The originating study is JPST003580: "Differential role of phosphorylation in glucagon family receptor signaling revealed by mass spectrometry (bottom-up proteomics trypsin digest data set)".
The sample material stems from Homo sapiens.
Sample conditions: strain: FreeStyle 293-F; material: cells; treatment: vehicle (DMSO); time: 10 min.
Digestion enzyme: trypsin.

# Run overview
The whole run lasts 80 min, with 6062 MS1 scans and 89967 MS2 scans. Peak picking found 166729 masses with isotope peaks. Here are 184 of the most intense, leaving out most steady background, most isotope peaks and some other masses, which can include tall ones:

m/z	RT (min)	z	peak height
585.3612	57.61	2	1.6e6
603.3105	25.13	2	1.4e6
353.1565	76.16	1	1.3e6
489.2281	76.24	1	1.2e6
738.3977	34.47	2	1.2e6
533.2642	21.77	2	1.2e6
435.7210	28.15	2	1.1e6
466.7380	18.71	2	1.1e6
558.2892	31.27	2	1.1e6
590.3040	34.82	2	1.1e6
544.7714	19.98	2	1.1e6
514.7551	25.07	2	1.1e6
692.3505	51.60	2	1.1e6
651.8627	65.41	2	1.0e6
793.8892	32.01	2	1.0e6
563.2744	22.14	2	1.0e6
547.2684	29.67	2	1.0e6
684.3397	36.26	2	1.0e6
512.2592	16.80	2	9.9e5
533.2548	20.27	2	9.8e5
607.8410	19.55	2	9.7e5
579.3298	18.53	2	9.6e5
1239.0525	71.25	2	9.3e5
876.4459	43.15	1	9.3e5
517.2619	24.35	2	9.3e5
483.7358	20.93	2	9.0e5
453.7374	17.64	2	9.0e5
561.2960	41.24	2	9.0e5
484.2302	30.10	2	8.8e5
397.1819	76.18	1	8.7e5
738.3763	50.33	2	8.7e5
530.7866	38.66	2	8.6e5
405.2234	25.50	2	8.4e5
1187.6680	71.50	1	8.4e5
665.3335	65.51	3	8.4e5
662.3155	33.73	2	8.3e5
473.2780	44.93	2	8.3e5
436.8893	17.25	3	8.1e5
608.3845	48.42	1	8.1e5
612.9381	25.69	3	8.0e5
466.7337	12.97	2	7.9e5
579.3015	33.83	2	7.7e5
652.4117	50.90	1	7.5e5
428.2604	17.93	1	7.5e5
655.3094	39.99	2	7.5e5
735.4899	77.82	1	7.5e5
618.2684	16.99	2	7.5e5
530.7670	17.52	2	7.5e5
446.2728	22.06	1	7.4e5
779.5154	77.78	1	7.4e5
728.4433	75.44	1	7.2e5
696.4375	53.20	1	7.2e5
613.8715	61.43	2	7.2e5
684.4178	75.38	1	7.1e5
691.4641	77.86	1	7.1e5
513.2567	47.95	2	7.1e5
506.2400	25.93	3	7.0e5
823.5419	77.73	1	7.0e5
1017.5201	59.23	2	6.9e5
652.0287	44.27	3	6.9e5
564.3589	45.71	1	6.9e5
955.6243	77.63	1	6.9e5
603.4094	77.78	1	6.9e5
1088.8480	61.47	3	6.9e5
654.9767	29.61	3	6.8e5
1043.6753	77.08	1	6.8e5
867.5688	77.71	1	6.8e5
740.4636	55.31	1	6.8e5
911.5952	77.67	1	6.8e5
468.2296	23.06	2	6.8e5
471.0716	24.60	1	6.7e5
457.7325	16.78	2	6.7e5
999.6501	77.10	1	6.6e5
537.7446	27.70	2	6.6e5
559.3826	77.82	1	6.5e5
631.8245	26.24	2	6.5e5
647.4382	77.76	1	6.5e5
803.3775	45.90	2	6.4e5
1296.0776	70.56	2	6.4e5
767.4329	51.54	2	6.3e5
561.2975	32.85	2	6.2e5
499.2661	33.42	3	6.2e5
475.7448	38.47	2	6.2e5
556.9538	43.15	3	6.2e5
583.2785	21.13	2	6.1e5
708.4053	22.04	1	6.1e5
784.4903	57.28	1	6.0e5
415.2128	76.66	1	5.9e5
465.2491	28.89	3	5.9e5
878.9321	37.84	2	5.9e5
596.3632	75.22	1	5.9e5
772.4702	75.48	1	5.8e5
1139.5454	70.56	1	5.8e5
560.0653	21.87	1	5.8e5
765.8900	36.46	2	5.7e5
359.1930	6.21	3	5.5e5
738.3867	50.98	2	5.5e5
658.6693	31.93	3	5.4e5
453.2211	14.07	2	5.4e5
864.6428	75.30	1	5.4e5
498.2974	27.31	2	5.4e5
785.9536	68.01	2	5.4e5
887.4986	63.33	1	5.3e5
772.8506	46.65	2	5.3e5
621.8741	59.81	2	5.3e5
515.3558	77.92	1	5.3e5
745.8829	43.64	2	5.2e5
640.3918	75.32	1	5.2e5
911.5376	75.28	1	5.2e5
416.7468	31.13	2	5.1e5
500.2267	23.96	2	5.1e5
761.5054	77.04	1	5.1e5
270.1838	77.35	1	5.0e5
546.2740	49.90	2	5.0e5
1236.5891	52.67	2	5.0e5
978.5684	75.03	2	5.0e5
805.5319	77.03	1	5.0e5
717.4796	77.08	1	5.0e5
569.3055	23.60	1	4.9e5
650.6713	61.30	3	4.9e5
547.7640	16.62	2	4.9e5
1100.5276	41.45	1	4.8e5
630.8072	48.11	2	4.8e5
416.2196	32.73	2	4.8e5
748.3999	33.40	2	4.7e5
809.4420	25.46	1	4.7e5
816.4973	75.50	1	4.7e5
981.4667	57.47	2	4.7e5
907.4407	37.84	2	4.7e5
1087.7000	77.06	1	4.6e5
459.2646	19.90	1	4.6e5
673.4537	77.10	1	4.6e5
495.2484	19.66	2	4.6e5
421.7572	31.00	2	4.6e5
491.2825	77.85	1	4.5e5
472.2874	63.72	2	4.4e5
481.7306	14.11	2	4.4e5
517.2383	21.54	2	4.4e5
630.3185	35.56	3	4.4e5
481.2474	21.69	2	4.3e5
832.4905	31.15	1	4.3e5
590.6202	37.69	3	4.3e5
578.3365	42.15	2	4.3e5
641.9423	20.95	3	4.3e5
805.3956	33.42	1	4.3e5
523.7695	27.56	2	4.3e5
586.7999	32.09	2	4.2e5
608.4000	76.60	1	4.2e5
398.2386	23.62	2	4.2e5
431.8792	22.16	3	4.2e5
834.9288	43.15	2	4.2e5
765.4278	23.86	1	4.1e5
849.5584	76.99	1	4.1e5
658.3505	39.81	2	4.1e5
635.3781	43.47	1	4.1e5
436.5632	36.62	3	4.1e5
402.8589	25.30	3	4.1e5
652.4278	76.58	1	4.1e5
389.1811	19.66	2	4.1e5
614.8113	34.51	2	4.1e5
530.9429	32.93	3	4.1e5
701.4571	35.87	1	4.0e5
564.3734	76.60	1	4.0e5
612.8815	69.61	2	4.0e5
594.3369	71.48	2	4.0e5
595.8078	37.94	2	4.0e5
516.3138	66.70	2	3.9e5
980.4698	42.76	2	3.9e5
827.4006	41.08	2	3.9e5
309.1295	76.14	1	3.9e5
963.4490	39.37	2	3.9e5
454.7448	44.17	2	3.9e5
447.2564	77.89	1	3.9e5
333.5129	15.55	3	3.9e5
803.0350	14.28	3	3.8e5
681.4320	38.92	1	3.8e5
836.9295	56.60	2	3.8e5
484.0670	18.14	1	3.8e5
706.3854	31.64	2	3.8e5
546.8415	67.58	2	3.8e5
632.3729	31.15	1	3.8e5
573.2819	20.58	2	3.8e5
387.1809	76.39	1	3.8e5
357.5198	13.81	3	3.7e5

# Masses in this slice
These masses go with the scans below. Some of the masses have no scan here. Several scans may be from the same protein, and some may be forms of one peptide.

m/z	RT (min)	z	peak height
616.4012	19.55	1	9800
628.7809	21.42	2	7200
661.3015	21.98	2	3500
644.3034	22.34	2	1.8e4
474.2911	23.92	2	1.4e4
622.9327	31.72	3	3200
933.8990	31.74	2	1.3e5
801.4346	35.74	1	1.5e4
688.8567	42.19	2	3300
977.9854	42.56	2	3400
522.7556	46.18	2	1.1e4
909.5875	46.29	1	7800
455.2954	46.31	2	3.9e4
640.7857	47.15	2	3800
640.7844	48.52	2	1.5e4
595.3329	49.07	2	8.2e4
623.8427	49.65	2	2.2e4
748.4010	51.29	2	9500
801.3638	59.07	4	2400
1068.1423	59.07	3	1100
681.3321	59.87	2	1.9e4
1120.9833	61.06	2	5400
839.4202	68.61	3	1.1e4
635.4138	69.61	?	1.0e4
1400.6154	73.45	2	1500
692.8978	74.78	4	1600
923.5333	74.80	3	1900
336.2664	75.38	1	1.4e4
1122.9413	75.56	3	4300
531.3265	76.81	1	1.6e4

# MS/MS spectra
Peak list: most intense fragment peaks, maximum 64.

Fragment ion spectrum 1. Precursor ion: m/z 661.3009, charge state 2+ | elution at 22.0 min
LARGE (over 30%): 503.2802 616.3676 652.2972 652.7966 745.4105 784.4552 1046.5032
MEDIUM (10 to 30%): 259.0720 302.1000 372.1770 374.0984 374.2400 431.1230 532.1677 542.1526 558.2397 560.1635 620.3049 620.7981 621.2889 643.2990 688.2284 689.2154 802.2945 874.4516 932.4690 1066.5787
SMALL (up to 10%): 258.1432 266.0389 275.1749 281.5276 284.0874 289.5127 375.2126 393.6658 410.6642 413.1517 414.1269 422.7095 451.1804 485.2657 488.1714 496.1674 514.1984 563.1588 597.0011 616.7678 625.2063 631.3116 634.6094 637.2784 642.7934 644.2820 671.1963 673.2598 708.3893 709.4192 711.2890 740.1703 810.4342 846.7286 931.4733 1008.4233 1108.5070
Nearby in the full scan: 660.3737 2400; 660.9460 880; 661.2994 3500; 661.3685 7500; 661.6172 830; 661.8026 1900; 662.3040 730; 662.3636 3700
Peak labels: 275.17 y2, 374.24 y3, 503.28 y4, 616.37 y5, 745.41 y6, 874.45 y7, 931.47 y8, 1046.50 y9, 258.14 y2-NH3, 259.07 b2-NH3, 374.10 b3-NH3, 431.12 b4-NH3, 560.16 b5-NH3, 688.23 b6-H2O, 689.22 b6-NH3, 802.29 b7-NH3, 652.30 precursor-H2O^2, 284.09 int(DGE-H2O), 302.10 int(DGE), 372.18 int(EEI)
Candidate peptides:
1. QM(ox)DGEEIEVQK | high, 99%
From: Glucagon receptor (GCGR, P47871)

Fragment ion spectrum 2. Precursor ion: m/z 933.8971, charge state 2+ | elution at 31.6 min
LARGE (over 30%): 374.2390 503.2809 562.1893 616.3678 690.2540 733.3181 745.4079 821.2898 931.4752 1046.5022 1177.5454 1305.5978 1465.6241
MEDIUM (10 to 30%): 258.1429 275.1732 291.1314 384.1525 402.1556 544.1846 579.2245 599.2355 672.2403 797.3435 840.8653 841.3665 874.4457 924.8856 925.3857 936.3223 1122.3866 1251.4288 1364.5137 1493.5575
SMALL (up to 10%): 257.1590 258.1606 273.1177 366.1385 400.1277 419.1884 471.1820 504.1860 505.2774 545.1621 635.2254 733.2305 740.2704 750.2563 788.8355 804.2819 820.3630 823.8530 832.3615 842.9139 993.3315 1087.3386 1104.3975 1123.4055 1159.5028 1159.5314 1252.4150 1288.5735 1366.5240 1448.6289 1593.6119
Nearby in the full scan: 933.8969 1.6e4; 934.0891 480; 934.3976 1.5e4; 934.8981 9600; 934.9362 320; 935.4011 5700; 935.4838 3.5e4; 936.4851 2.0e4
Relative to scan 1, the neutral mass is about 545.19 Da heavier. Recurring here: scan 1's y2, y3, y4, y5, y6, y7, y8 and y9.
Peak labels: 275.17 y2, 374.24 y3, 503.28 y4, 616.37 y5, 745.41 y6, 874.45 y7, 931.48 y8, 1046.50 y9, 1177.55 y10, 1305.60 y11, 1465.62 y12, 733.32 y12^2, 797.34 y13^2, 840.87 y14^2, 402.16 b4, 562.19 b5, 690.25 b6, 821.29 b7, 936.32 b8, 993.33 b9, 1122.39 b10, 1251.43 b11, 1364.51 b12, 1493.56 b13, 257.16 y2-H2O, 258.14 y2-NH3, 1159.53 y10-H2O, 1288.57 y11-NH3, 1448.63 y12-NH3, 788.84 y13-NH3^2, 832.36 y14-NH3^2, 384.15 b4-H2O, 544.18 b5-H2O, 545.16 b5-NH3, 672.24 b6-H2O, 924.89 precursor-H2O^2, 925.39 precursor-NH3^2, 504.19 int(SQC(cam)Q), 841.37 y14^2 isotope
Candidate peptides:
1. DASQC(cam)QMDGEEIEVQK | high, 99%
From: Glucagon receptor (GCGR, P47871)

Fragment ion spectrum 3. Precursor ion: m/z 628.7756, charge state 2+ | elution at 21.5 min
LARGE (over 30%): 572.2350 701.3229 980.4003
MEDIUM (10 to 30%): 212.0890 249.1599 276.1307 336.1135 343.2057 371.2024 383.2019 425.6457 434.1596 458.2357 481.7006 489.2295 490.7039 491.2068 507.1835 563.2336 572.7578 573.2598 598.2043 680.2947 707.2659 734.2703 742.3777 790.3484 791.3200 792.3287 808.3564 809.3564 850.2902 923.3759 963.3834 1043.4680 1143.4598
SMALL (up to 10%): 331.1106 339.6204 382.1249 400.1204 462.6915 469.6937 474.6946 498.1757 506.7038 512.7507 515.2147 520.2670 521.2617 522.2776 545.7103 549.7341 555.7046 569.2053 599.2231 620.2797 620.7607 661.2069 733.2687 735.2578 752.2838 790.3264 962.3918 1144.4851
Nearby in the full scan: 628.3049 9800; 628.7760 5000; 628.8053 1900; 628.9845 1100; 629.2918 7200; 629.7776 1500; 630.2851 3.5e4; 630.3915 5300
Peak labels: 383.20 y3, 520.27 y4, 680.29 y5, 808.36 y6, 923.38 y7, 980.40 y8, 490.70 y8^2, 1143.46 y9, 572.24 y9^2, 563.23 b9^2, 791.32 y6-NH3, 962.39 y8-H2O, 963.38 y8-NH3, 481.70 y8-H2O^2, 249.16 a2, 809.36 y6 isotope
Candidate peptides:
1. LYGDQC(cam)HHNL | high, 99%
From: Glucagon receptor (GCGR, P47871)

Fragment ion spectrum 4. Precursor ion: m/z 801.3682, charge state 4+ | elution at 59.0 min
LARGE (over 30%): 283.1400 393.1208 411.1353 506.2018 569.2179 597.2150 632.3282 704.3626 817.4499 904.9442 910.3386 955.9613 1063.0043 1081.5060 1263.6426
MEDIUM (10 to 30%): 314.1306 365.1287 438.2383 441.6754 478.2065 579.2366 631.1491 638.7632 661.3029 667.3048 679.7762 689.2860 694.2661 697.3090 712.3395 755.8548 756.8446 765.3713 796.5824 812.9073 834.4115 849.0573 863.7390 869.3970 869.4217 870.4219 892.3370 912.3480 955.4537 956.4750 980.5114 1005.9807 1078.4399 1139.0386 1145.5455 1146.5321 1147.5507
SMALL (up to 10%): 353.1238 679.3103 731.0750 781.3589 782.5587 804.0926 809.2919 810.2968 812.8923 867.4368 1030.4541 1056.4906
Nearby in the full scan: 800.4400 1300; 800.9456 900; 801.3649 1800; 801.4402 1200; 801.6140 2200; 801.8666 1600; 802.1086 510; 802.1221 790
Peak labels: 704.36 y5, 817.45 y6, 980.51 y7, 1263.64 y9, 632.33 y9^2, 712.34 y10^2, 755.85 y11^2, 869.42 y13^2, 904.94 y14^2, 955.45 y15^2, 1005.98 y16^2, 1063.00 y17^2, 411.14 b3, 597.22 b4, 694.27 b5, 809.29 b6, 910.34 b7, 1078.44 b9, 393.12 b3-H2O, 892.34 b7-H2O, 569.22 a4, 283.14 int(PAN), 810.30 b6 isotope, 955.96 y15^2 isotope
Candidate peptides:
1. YSC(cam)WPDTPANTTANISC(cam)PWYLPWHHK | high, 99%
From: Glucagon receptor (GCGR, P47871)

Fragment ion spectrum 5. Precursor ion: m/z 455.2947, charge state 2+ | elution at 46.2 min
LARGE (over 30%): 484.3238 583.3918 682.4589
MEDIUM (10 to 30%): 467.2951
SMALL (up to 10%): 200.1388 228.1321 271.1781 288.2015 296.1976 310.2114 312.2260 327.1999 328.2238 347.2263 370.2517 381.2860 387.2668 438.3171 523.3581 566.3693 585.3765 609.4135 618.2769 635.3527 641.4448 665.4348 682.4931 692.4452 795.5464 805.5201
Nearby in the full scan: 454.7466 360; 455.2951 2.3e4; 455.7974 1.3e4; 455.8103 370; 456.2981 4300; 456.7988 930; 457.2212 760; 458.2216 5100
Peak labels: 288.20 y2, 387.27 y3, 484.32 y4, 583.39 y5, 682.46 y6, 795.55 y7, 228.13 b2, 327.20 b3, 271.18 y2-NH3, 370.25 y3-NH3, 467.30 y4-NH3, 566.37 y5-NH3, 665.43 y6-NH3, 200.14 a2, 296.20 int(VVP), 310.21 int(PVI), 312.23 int(LVV)
Candidate peptides:
1. (cam)-GLVVPVIR | fairly high, 85%
From: Dihydrolipoyllysine-residue succinyltransferase component of 2-oxoglutarate dehydrogenase complex, mitochondrial (DLST, P36957)

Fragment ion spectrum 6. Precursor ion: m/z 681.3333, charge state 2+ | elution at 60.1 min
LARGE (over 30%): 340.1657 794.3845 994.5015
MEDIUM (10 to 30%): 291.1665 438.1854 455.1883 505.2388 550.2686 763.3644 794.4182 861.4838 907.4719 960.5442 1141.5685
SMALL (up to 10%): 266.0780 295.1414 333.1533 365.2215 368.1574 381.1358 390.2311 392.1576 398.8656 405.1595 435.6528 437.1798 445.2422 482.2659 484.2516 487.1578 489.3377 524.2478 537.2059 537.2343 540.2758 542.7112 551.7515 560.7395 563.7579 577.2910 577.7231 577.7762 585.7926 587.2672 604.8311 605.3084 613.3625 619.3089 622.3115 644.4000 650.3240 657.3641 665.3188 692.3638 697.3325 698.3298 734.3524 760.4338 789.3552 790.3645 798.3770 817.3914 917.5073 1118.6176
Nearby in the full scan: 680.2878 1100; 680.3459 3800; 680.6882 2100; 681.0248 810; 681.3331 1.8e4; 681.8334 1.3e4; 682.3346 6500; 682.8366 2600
Peak labels: 291.17 y3, 390.23 y4, 550.27 y5, 697.33 y6, 794.38 y7, 907.47 y8, 994.50 y9, 1141.57 y10, 368.16 b2, 455.19 b3, 665.32 b5, 445.24 y8-H2O^2, 437.18 b3-H2O, 340.17 a2, 405.16 int(PFC(cam))
Candidate peptides:
1. (cam)-YFSLPFC(cam)VGSK | fairly high, 85%
From: Transmembrane 9 superfamily member 3 (TM9SF3, Q9HD45)

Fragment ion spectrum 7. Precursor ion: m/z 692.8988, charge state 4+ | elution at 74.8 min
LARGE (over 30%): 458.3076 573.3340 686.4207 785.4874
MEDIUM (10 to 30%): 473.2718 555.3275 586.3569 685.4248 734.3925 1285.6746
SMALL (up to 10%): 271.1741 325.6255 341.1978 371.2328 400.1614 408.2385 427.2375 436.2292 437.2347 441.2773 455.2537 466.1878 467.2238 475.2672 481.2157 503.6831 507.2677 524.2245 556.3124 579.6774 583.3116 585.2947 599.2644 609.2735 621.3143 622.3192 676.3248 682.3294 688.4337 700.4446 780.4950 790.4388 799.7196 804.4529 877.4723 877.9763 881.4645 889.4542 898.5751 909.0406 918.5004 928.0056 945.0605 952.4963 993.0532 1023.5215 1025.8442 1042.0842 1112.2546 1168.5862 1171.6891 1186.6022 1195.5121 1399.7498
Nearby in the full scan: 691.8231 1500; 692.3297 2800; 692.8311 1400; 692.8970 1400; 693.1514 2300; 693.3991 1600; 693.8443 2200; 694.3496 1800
Peak labels: 458.31 y4, 573.33 y5, 686.42 y6, 785.49 y7, 898.58 y8, 1171.69 y11, 586.36 y11^2, 909.04 y17^2, 436.23 b4, 507.27 b5, 621.31 b6, 734.39 b7, 881.46 b8, 952.50 b9, 1186.60 b11, 1285.67 b12, 1042.08 b20^2, 441.28 y4-NH3, 555.33 y5-H2O, 556.31 y5-NH3, 1168.59 b11-H2O, 585.29 b11-NH3^2, 790.44 b15-H2O^2, 877.47 b17-H2O^2, 877.98 b17-NH3^2, 271.17 a3, 408.24 a4
Candidate peptides:
1. NAIHANLFASFVLKASSVLVIDGLLR | high, 99%
From: Glucagon receptor (GCGR, P47871)

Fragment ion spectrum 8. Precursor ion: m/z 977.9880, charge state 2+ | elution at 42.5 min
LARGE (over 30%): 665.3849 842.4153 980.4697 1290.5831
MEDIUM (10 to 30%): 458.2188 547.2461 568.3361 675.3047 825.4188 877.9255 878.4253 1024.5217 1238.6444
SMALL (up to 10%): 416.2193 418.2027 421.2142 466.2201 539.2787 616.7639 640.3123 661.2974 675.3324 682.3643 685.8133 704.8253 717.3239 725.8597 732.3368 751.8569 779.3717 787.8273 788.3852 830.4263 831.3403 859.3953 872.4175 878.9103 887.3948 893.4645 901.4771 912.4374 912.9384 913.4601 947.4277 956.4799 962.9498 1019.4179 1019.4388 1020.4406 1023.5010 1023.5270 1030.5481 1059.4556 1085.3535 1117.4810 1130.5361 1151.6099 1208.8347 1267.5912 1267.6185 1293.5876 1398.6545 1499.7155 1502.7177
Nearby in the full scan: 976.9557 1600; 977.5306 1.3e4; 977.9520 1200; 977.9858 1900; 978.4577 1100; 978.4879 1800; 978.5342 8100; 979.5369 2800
Peak labels: 568.34 y5, 665.38 y6, 825.42 y7, 1023.53 y9, 1151.61 y10, 1238.64 y11, 1398.65 y12, 1499.72 y13, 842.42 y15^2, 877.93 y16^2, 717.32 b7, 1130.54 b11, 1290.58 b12, 912.44 b17^2, 539.28 b6-H2O, 458.22 b9-NH3^2, 685.81 b13-NH3^2, 661.30 int(PSTC(cam)SK), 878.43 y16^2 isotope, 912.94 b17^2 isotope
Candidate peptides:
1. TVAPSTC(cam)SKPTC(cam)PPPELL | high, 99%

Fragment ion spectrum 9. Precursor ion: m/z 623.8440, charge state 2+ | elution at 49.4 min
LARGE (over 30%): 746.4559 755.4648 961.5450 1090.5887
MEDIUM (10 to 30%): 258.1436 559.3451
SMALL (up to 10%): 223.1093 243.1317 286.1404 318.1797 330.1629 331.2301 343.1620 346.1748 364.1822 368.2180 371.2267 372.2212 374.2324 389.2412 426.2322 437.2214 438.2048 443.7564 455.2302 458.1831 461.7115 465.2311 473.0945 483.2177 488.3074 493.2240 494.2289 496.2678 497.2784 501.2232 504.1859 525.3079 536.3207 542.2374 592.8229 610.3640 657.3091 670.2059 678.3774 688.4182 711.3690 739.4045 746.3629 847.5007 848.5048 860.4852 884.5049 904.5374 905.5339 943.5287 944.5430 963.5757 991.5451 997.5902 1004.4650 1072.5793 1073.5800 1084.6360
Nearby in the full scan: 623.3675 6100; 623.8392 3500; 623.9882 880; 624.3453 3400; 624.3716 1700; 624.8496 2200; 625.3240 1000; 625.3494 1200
Peak labels: 536.32 y4, 746.46 y6, 847.50 y7, 904.54 y8, 961.55 y9, 1090.59 y10, 286.14 b2, 343.16 b3, 501.22 b5, 711.37 b7, 1072.58 b10, 372.22 y3-NH3, 443.76 y8-H2O^2, 943.53 y9-H2O, 1073.58 y10-NH3, 483.22 b5-H2O, 258.14 a2, 848.50 y7 isotope, 905.53 y8 isotope
Candidate peptides:
1. (cam)-VEGGTPLFTLR | fairly high, 85%
From: Dihydrolipoyllysine-residue succinyltransferase component of 2-oxoglutarate dehydrogenase complex, mitochondrial (DLST, P36957)

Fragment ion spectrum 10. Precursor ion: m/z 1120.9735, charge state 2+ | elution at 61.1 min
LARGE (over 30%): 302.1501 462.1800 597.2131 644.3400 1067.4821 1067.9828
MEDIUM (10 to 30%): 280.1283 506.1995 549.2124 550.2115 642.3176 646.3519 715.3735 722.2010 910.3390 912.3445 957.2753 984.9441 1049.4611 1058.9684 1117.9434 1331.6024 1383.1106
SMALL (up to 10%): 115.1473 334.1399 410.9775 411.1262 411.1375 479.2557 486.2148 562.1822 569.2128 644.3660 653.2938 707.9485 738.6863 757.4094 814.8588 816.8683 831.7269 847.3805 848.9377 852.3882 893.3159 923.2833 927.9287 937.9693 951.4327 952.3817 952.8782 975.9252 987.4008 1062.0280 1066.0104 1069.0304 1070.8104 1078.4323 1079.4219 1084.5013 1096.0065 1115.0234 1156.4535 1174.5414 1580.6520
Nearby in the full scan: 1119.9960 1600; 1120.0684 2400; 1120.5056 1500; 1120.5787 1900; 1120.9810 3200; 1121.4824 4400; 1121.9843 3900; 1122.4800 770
Against scan 4, the neutral mass is about 961.51 Da lighter. Recurring here: scan 4's b3, b4, b7 and b9.
Peak labels: 302.15 y2, 462.18 y3, 549.21 y4, 847.38 y7, 1049.46 y9, 1331.60 y12, 411.14 b3, 597.21 b4, 910.34 b7, 1078.43 b9
Candidate peptides:
1. YSC(cam)WPDTPANTTANISC(cam)PW | high, 99%
From: Glucagon receptor (GCGR, P47871)

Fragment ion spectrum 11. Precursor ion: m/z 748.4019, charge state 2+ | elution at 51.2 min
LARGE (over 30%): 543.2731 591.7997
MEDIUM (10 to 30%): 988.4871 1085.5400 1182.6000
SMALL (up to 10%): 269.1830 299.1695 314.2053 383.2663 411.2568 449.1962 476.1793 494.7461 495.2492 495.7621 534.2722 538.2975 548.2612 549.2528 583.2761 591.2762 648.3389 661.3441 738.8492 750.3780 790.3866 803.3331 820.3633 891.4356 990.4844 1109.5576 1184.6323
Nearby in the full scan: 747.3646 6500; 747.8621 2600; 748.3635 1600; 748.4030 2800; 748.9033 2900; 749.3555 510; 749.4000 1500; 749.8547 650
Peak labels: 449.20 y3, 548.26 y4, 661.34 y5, 790.39 y6, 891.44 y7, 988.49 y8, 494.75 y8^2, 1085.54 y9, 543.27 y9^2, 1182.60 y10, 591.80 y10^2, 648.34 y11^2, 314.21 b3, 411.26 b4, 534.27 y9-H2O^2, 383.27 a4, 495.25 y8^2 isotope
Candidate peptides:
1. SLLPPPTELVC(cam)NR | high, 99%
From: Glucagon receptor (GCGR, P47871)

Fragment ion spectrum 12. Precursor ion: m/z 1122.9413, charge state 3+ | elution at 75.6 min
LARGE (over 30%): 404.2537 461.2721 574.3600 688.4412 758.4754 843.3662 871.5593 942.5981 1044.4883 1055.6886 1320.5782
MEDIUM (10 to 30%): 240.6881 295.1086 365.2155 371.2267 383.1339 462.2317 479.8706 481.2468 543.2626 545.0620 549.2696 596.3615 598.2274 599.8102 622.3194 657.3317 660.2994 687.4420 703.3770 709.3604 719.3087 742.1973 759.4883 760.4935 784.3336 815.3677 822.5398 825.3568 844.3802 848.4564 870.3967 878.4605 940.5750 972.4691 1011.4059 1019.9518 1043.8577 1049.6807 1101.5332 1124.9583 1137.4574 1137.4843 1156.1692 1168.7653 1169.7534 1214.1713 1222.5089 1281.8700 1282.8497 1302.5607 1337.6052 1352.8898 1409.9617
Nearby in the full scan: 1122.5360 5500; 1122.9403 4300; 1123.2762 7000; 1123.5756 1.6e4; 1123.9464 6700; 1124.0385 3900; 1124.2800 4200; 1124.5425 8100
Peak labels: 404.25 y4, 461.27 y5, 574.36 y6, 687.44 y7, 758.48 y8, 871.56 y9, 942.60 y10, 1055.69 y11, 1168.77 y12, 1281.87 y13, 1352.89 y14, 295.11 b2, 843.37 b7, 1137.48 b9, 1337.61 b11, 371.23 y8-NH3^2, 598.23 b5-H2O, 825.36 b7-H2O, 1320.58 b11-NH3
Candidate peptides:
1. MYSSFQVMYTVGYSLSLGALLLALAILGGLSK | fairly high, 90%
From: Glucagon receptor (GCGR, P47871)

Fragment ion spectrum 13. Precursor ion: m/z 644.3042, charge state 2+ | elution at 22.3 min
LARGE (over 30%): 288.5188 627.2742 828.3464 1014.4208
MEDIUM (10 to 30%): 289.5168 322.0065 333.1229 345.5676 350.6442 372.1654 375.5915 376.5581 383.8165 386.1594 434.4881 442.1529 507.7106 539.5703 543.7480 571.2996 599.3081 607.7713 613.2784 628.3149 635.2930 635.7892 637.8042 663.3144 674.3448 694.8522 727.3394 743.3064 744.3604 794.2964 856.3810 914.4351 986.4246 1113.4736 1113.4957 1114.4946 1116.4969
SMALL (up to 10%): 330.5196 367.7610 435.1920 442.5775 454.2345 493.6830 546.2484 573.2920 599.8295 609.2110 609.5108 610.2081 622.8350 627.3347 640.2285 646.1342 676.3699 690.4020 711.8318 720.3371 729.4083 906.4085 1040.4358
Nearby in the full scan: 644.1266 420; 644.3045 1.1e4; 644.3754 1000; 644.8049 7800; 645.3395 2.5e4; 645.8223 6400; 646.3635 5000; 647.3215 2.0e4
Peak labels: 914.44 y8, 350.64 b6^2, 828.35 b7, 1014.42 b8, 507.71 b8^2, 1113.50 b9, 571.30 y4-NH3, 628.31 y5-NH3, 986.42 a8, 635.29 precursor-H2O^2, 635.79 precursor-NH3^2, 372.17 int(GQW), 1114.49 b9 isotope
Candidate peptides:
1. (cam)-RC(cam)GPDGQWVR | very low, 35%
2. RC(cam)GPD(cam)GQWVR | very low, 25%
From: Glucagon receptor (GCGR, P47871), if the peptide is right

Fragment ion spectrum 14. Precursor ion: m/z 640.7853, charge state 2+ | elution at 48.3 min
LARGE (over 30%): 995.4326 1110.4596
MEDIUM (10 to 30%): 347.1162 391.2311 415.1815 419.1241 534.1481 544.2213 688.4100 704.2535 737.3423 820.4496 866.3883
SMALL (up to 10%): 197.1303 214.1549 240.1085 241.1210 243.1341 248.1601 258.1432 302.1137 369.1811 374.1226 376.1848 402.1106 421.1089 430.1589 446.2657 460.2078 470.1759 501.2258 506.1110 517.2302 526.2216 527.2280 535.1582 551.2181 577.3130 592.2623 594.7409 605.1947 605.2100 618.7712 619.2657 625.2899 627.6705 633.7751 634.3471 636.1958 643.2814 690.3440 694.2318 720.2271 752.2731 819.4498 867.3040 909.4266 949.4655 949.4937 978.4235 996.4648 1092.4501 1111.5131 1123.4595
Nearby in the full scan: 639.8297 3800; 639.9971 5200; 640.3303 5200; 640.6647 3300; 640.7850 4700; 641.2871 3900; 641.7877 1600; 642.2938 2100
Peak labels: 866.39 y9, 995.43 y10, 1110.46 y11, 415.18 b3, 1092.45 y11-H2O, 258.14 a2
Candidate peptides:
1. (cam)-IDESDGTSANSK | low, 40%
From: Cylicin-1 (CYLC1, P35663), if the peptide is right

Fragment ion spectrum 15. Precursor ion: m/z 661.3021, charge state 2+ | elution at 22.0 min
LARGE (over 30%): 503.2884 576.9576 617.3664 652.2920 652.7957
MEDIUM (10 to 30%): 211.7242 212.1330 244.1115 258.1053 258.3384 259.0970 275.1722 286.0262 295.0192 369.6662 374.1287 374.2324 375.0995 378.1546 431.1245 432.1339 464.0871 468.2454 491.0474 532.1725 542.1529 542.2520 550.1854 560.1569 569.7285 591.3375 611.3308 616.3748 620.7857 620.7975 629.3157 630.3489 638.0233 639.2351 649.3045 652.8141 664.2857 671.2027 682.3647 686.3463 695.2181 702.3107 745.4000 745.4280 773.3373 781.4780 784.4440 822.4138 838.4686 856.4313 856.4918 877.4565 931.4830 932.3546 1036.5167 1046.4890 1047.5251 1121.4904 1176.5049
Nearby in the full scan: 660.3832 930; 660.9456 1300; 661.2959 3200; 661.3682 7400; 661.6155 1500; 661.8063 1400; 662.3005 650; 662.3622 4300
Same precursor as scan 1 and at about the same time. Shared peaks include scan 1's y2, y3, y4, y5, y6, y8 and y9.
Peak labels: 275.17 y2, 374.23 y3, 503.29 y4, 616.37 y5, 745.40 y6, 931.48 y8, 1046.49 y9, 856.43 y7-H2O, 1176.50 y10-NH3, 431.12 b4-NH3, 560.16 b5-NH3, 652.29 precursor-H2O^2, 652.80 precursor-NH3^2
Candidate peptides:
1. QM(ox)DGEEIEVQK | high, 99%
From: Glucagon receptor (GCGR, P47871)

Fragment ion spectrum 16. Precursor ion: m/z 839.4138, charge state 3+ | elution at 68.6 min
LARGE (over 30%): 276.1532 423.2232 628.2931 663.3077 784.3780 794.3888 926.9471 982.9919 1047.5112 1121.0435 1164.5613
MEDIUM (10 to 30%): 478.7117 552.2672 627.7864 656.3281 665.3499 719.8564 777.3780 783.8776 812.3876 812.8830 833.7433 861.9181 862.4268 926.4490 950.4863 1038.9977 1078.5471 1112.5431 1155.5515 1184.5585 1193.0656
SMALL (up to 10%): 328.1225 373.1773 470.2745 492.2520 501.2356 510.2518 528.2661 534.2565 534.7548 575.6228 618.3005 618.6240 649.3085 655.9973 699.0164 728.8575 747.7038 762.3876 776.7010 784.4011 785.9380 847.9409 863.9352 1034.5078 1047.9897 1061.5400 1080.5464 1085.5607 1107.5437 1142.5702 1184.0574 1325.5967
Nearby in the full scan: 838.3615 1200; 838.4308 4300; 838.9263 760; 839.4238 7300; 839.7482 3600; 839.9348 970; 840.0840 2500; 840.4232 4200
Peak labels: 276.15 y3, 423.22 y4, 552.27 y5, 665.35 y6, 794.39 y7, 950.49 y9, 1078.55 y10, 534.75 b9^2, 627.79 b11^2, 1325.60 b12, 663.31 b12^2, 719.86 b13^2, 783.88 b14^2, 812.39 b15^2, 861.92 b16^2, 926.45 b17^2, 982.99 b18^2, 1047.51 b19^2, 1121.04 b20^2, 1164.56 b21^2, 1193.07 b22^2, 534.26 y5-H2O, 1107.54 b10-H2O, 1039.00 b19-NH3^2, 1112.54 b20-NH3^2, 1155.55 b21-H2O^2, 1184.06 b22-H2O^2, 1184.56 b22-NH3^2, 833.74 precursor-NH3^3, 812.88 b15^2 isotope, 862.43 b16^2 isotope
Candidate peptides:
1. SISHYHETLGEALQGVELEFSGL | high, 99%
From: Transmembrane 9 superfamily member 3 (TM9SF3, Q9HD45)

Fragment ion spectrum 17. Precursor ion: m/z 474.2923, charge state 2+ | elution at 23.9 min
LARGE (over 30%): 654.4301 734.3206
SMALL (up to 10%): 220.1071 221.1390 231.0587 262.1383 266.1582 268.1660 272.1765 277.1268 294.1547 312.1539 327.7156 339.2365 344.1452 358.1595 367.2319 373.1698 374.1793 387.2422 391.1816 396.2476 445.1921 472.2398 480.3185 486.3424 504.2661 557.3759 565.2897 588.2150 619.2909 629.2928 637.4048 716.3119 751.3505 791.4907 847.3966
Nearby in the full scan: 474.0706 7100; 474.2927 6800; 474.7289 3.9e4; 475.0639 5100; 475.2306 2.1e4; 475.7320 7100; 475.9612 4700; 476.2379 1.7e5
Peak labels: 486.34 y4, 557.38 y5, 654.43 y6, 327.72 y6^2, 791.49 y7, 396.25 y7^2, 294.15 b2, 387.24 b7^2, 637.40 y6-NH3, 266.16 a2, 268.17 int(PAV), 367.23 int(PAVV), 480.32 int(PAVVI)
Candidate peptides:
1. (cam)-VHPAVVIR | fairly high, 85%
From: Large ribosomal subunit protein uL14 (RPL23, P62829)

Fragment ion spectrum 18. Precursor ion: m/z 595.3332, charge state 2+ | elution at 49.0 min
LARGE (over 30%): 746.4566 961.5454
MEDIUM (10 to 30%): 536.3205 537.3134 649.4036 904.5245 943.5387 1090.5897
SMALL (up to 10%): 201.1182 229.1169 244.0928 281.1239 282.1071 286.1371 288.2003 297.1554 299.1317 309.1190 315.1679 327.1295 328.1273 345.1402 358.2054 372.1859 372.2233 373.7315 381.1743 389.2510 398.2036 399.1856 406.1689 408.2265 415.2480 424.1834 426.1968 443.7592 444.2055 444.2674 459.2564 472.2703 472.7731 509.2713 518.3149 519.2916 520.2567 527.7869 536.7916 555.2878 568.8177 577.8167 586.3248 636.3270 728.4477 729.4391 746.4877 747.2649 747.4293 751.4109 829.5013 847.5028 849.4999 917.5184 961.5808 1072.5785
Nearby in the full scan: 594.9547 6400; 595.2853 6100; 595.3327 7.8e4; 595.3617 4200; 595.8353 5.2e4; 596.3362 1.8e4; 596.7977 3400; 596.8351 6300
Relative to scan 9, the neutral mass is about 57.02 Da lighter. Recurring here: that scan's y4, y6, y7, y8, y9 and y10. Shifted by that mass: scan 9's b2 to 229.12, b3 to 286.14, b5 to 444.21.
Peak labels: 288.20 y2, 389.25 y3, 536.32 y4, 649.40 y5, 746.46 y6, 373.73 y6^2, 847.50 y7, 904.52 y8, 961.55 y9, 1090.59 y10, 229.12 b2, 286.14 b3, 444.21 b5, 372.22 y3-NH3, 519.29 y4-NH3, 728.45 y6-H2O, 415.25 y7-H2O^2, 443.76 y8-H2O^2, 943.54 y9-H2O, 472.27 y9-H2O^2, 1072.58 y10-H2O, 536.79 y10-H2O^2, 426.20 b5-H2O, 586.32 precursor-H2O^2, 244.09 int(EGG), 345.14 int(EGGT), 459.26 int(TPLF)
Candidate peptides:
1. VEGGTPLFTLR | high, 99%
From: Dihydrolipoyllysine-residue succinyltransferase component of 2-oxoglutarate dehydrogenase complex, mitochondrial (DLST, P36957)

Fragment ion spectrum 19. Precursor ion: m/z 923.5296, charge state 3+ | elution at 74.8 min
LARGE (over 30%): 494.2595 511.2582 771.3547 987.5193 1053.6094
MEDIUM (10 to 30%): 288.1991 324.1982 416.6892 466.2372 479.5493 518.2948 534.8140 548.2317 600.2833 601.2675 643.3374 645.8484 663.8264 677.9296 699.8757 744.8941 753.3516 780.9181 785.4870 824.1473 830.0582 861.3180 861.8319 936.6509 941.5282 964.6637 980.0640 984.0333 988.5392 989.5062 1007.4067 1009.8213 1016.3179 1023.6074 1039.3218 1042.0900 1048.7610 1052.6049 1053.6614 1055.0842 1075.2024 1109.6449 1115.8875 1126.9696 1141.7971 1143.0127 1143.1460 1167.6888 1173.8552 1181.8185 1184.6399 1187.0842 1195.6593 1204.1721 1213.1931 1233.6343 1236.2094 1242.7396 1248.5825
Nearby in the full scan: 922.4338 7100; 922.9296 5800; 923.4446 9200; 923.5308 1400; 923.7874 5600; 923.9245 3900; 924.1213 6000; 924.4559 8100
Peak labels: 288.20 y2, 785.49 y7, 1242.74 y12, 824.15 y23^3, 861.83 y24^3, 643.34 b12^2, 699.88 b13^2, 1042.09 b20^2, 1184.64 b23^2, 511.26 b10-H2O^2, 984.03 b19-NH3^2
Candidate peptides:
1. NAIHANLFASFVLKASSVLVIDGLLR | fairly high, 90%
From: Glucagon receptor (GCGR, P47871)

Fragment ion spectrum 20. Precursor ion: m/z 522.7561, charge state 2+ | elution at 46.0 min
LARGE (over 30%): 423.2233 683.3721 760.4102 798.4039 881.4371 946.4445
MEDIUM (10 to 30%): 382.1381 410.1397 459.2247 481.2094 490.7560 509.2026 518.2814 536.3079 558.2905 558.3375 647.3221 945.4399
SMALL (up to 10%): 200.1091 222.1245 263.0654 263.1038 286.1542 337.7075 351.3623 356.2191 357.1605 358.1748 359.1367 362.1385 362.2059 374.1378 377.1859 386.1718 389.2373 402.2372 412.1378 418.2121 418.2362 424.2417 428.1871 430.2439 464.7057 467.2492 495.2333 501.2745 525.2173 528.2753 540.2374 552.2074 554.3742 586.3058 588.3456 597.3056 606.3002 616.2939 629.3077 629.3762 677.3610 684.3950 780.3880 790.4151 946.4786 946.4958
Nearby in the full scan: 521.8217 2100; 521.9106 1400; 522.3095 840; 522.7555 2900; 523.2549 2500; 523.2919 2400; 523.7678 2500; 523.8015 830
Peak labels: 423.22 y3, 536.31 y4, 683.37 y5, 798.40 y6, 945.44 y7, 362.14 b3, 509.20 b4, 780.39 y6-H2O, 881.44 y7-CH4SO, 464.71 y7-NH3^2, 558.29 b5-CH4SO, 481.21 a4, 490.76 precursor-CH4SO^2, 410.14 int(M(ox)DF)
Candidate peptides:
1. VM(ox)DFLFEK | high, 99%
From: Glucagon receptor (GCGR, P47871)

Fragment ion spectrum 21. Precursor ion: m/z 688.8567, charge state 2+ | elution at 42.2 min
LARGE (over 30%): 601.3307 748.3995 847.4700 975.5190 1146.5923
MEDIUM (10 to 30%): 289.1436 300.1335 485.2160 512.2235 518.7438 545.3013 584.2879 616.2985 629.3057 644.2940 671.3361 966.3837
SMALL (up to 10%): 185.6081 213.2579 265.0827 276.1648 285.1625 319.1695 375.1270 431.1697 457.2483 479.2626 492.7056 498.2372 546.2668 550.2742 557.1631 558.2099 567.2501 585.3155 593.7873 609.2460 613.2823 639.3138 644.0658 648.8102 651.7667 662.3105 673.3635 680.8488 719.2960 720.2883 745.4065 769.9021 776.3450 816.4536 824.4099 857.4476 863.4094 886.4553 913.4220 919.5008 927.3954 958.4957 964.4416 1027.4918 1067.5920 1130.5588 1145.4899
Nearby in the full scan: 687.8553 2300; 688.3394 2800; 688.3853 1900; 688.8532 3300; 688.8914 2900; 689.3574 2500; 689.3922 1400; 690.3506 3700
Peak labels: 276.16 y2, 601.33 y5, 748.40 y6, 847.47 y7, 975.52 y8, 1146.59 y10, 639.31 y11^2, 629.31 b6, 958.50 y8-NH3, 479.26 y8-H2O^2, 512.22 b5-H2O, 431.17 int(MGNQ)
Candidate peptides:
1. VMGNQVFPEVTR | high, 99%
From: Plakophilin-1 (PKP1, Q13835)

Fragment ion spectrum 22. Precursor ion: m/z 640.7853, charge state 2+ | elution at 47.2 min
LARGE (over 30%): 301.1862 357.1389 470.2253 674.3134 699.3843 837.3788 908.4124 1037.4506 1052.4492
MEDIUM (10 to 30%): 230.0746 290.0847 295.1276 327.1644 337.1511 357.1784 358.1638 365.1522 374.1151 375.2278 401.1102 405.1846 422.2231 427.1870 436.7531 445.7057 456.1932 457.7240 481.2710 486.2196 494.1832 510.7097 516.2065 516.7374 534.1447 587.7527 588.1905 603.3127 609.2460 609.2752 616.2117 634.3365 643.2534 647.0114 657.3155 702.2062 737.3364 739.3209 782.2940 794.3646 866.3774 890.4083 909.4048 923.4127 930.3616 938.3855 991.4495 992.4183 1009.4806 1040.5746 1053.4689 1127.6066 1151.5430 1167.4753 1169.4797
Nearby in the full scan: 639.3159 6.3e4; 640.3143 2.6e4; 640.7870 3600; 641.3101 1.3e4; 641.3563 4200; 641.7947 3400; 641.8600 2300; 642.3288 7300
Peak labels: 923.41 y9, 1052.45 y10, 1167.48 y11, 358.16 b3, 427.19 b4-H2O
Candidate peptides:
1. IDESD(cam)GTSANSK | very low, 35%
From: Cylicin-1 (CYLC1, P35663), if the peptide is right

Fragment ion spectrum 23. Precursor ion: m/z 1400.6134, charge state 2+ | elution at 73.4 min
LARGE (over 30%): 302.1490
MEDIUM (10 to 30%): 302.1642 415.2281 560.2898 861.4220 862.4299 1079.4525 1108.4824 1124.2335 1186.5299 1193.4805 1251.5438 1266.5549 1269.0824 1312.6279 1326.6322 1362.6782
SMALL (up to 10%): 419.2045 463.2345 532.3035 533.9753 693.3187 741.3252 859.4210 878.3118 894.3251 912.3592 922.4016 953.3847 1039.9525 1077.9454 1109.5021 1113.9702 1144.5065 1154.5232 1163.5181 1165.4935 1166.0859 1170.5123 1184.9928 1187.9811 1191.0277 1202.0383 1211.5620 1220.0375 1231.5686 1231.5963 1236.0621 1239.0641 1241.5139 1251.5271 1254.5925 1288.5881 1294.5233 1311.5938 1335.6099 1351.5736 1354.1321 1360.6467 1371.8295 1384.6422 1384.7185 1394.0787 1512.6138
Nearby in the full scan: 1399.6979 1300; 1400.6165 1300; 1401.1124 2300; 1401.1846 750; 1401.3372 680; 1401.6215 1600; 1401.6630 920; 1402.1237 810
Peak labels: 302.15 y2, 415.23 y3, 861.42 y6, 1108.48 y8, 1335.61 y10, 862.43 y6 isotope
Candidate peptides:
1. YSC(cam)WPDTPANTTANISC(cam)PWYLPW | low, 60%
From: Glucagon receptor (GCGR, P47871), if the peptide is right

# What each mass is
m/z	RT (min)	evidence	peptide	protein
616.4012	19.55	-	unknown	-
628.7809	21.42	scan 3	LYGDQC(cam)HHNL	GCGR
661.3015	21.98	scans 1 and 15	QM(ox)DGEEIEVQK	GCGR
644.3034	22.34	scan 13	(cam)-RC(cam)GPDGQWVR (only a guess)	GCGR, if the peptide is right
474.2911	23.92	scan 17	(cam)-VHPAVVIR	RPL23
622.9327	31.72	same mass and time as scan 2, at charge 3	DASQC(cam)QMDGEEIEVQK	GCGR
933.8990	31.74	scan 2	DASQC(cam)QMDGEEIEVQK	GCGR
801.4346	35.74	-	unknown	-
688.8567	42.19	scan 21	VMGNQVFPEVTR	PKP1
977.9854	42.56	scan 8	TVAPSTC(cam)SKPTC(cam)PPPELL	-
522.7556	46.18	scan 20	VM(ox)DFLFEK	GCGR
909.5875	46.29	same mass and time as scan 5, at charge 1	(cam)-GLVVPVIR	DLST
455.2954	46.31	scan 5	(cam)-GLVVPVIR	DLST
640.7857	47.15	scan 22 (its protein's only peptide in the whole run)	IDESD(cam)GTSANSK (only a guess)	CYLC1, if the peptide is right (rests on one peptide)
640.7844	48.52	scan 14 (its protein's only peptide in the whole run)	(cam)-IDESDGTSANSK (only a guess)	CYLC1, if the peptide is right (rests on one peptide)
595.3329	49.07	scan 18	VEGGTPLFTLR	DLST
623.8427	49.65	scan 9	(cam)-VEGGTPLFTLR	DLST
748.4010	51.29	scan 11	SLLPPPTELVC(cam)NR	GCGR
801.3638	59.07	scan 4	YSC(cam)WPDTPANTTANISC(cam)PWYLPWHHK	GCGR
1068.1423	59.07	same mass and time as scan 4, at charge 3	YSC(cam)WPDTPANTTANISC(cam)PWYLPWHHK	GCGR
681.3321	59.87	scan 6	(cam)-YFSLPFC(cam)VGSK	TM9SF3
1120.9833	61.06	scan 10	YSC(cam)WPDTPANTTANISC(cam)PW	GCGR
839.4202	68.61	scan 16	SISHYHETLGEALQGVELEFSGL	TM9SF3
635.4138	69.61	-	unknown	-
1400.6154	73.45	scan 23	YSC(cam)WPDTPANTTANISC(cam)PWYLPW (uncertain)	GCGR, if the peptide is right
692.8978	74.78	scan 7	NAIHANLFASFVLKASSVLVIDGLLR	GCGR
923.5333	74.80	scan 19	NAIHANLFASFVLKASSVLVIDGLLR	GCGR
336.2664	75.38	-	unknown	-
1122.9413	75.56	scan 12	MYSSFQVMYTVGYSLSLGALLLALAILGGLSK	GCGR
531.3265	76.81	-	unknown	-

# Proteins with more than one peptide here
- Scans 1, 2, 3, 4, 7, 10, 11, 12, 15, 19 and 20: 9 peptides of Glucagon receptor (GCGR, P47871). These scans cover residues 28-35, 38-60, 65-90, 117-132, 137-168 and 174-199 of its 477 residues. Scans 13 and 23 may belong here too.
- Scans 5, 9 and 18: 2 peptides of Dihydrolipoyllysine-residue succinyltransferase component of 2-oxoglutarate dehydrogenase complex, mitochondrial (DLST, P36957). These scans cover residues 134-144 and 326-333 of its 453 residues.
- Scans 6 and 16: 2 peptides of Transmembrane 9 superfamily member 3 (TM9SF3, Q9HD45). These scans cover residues 60-70 and 72-94 of its 589 residues.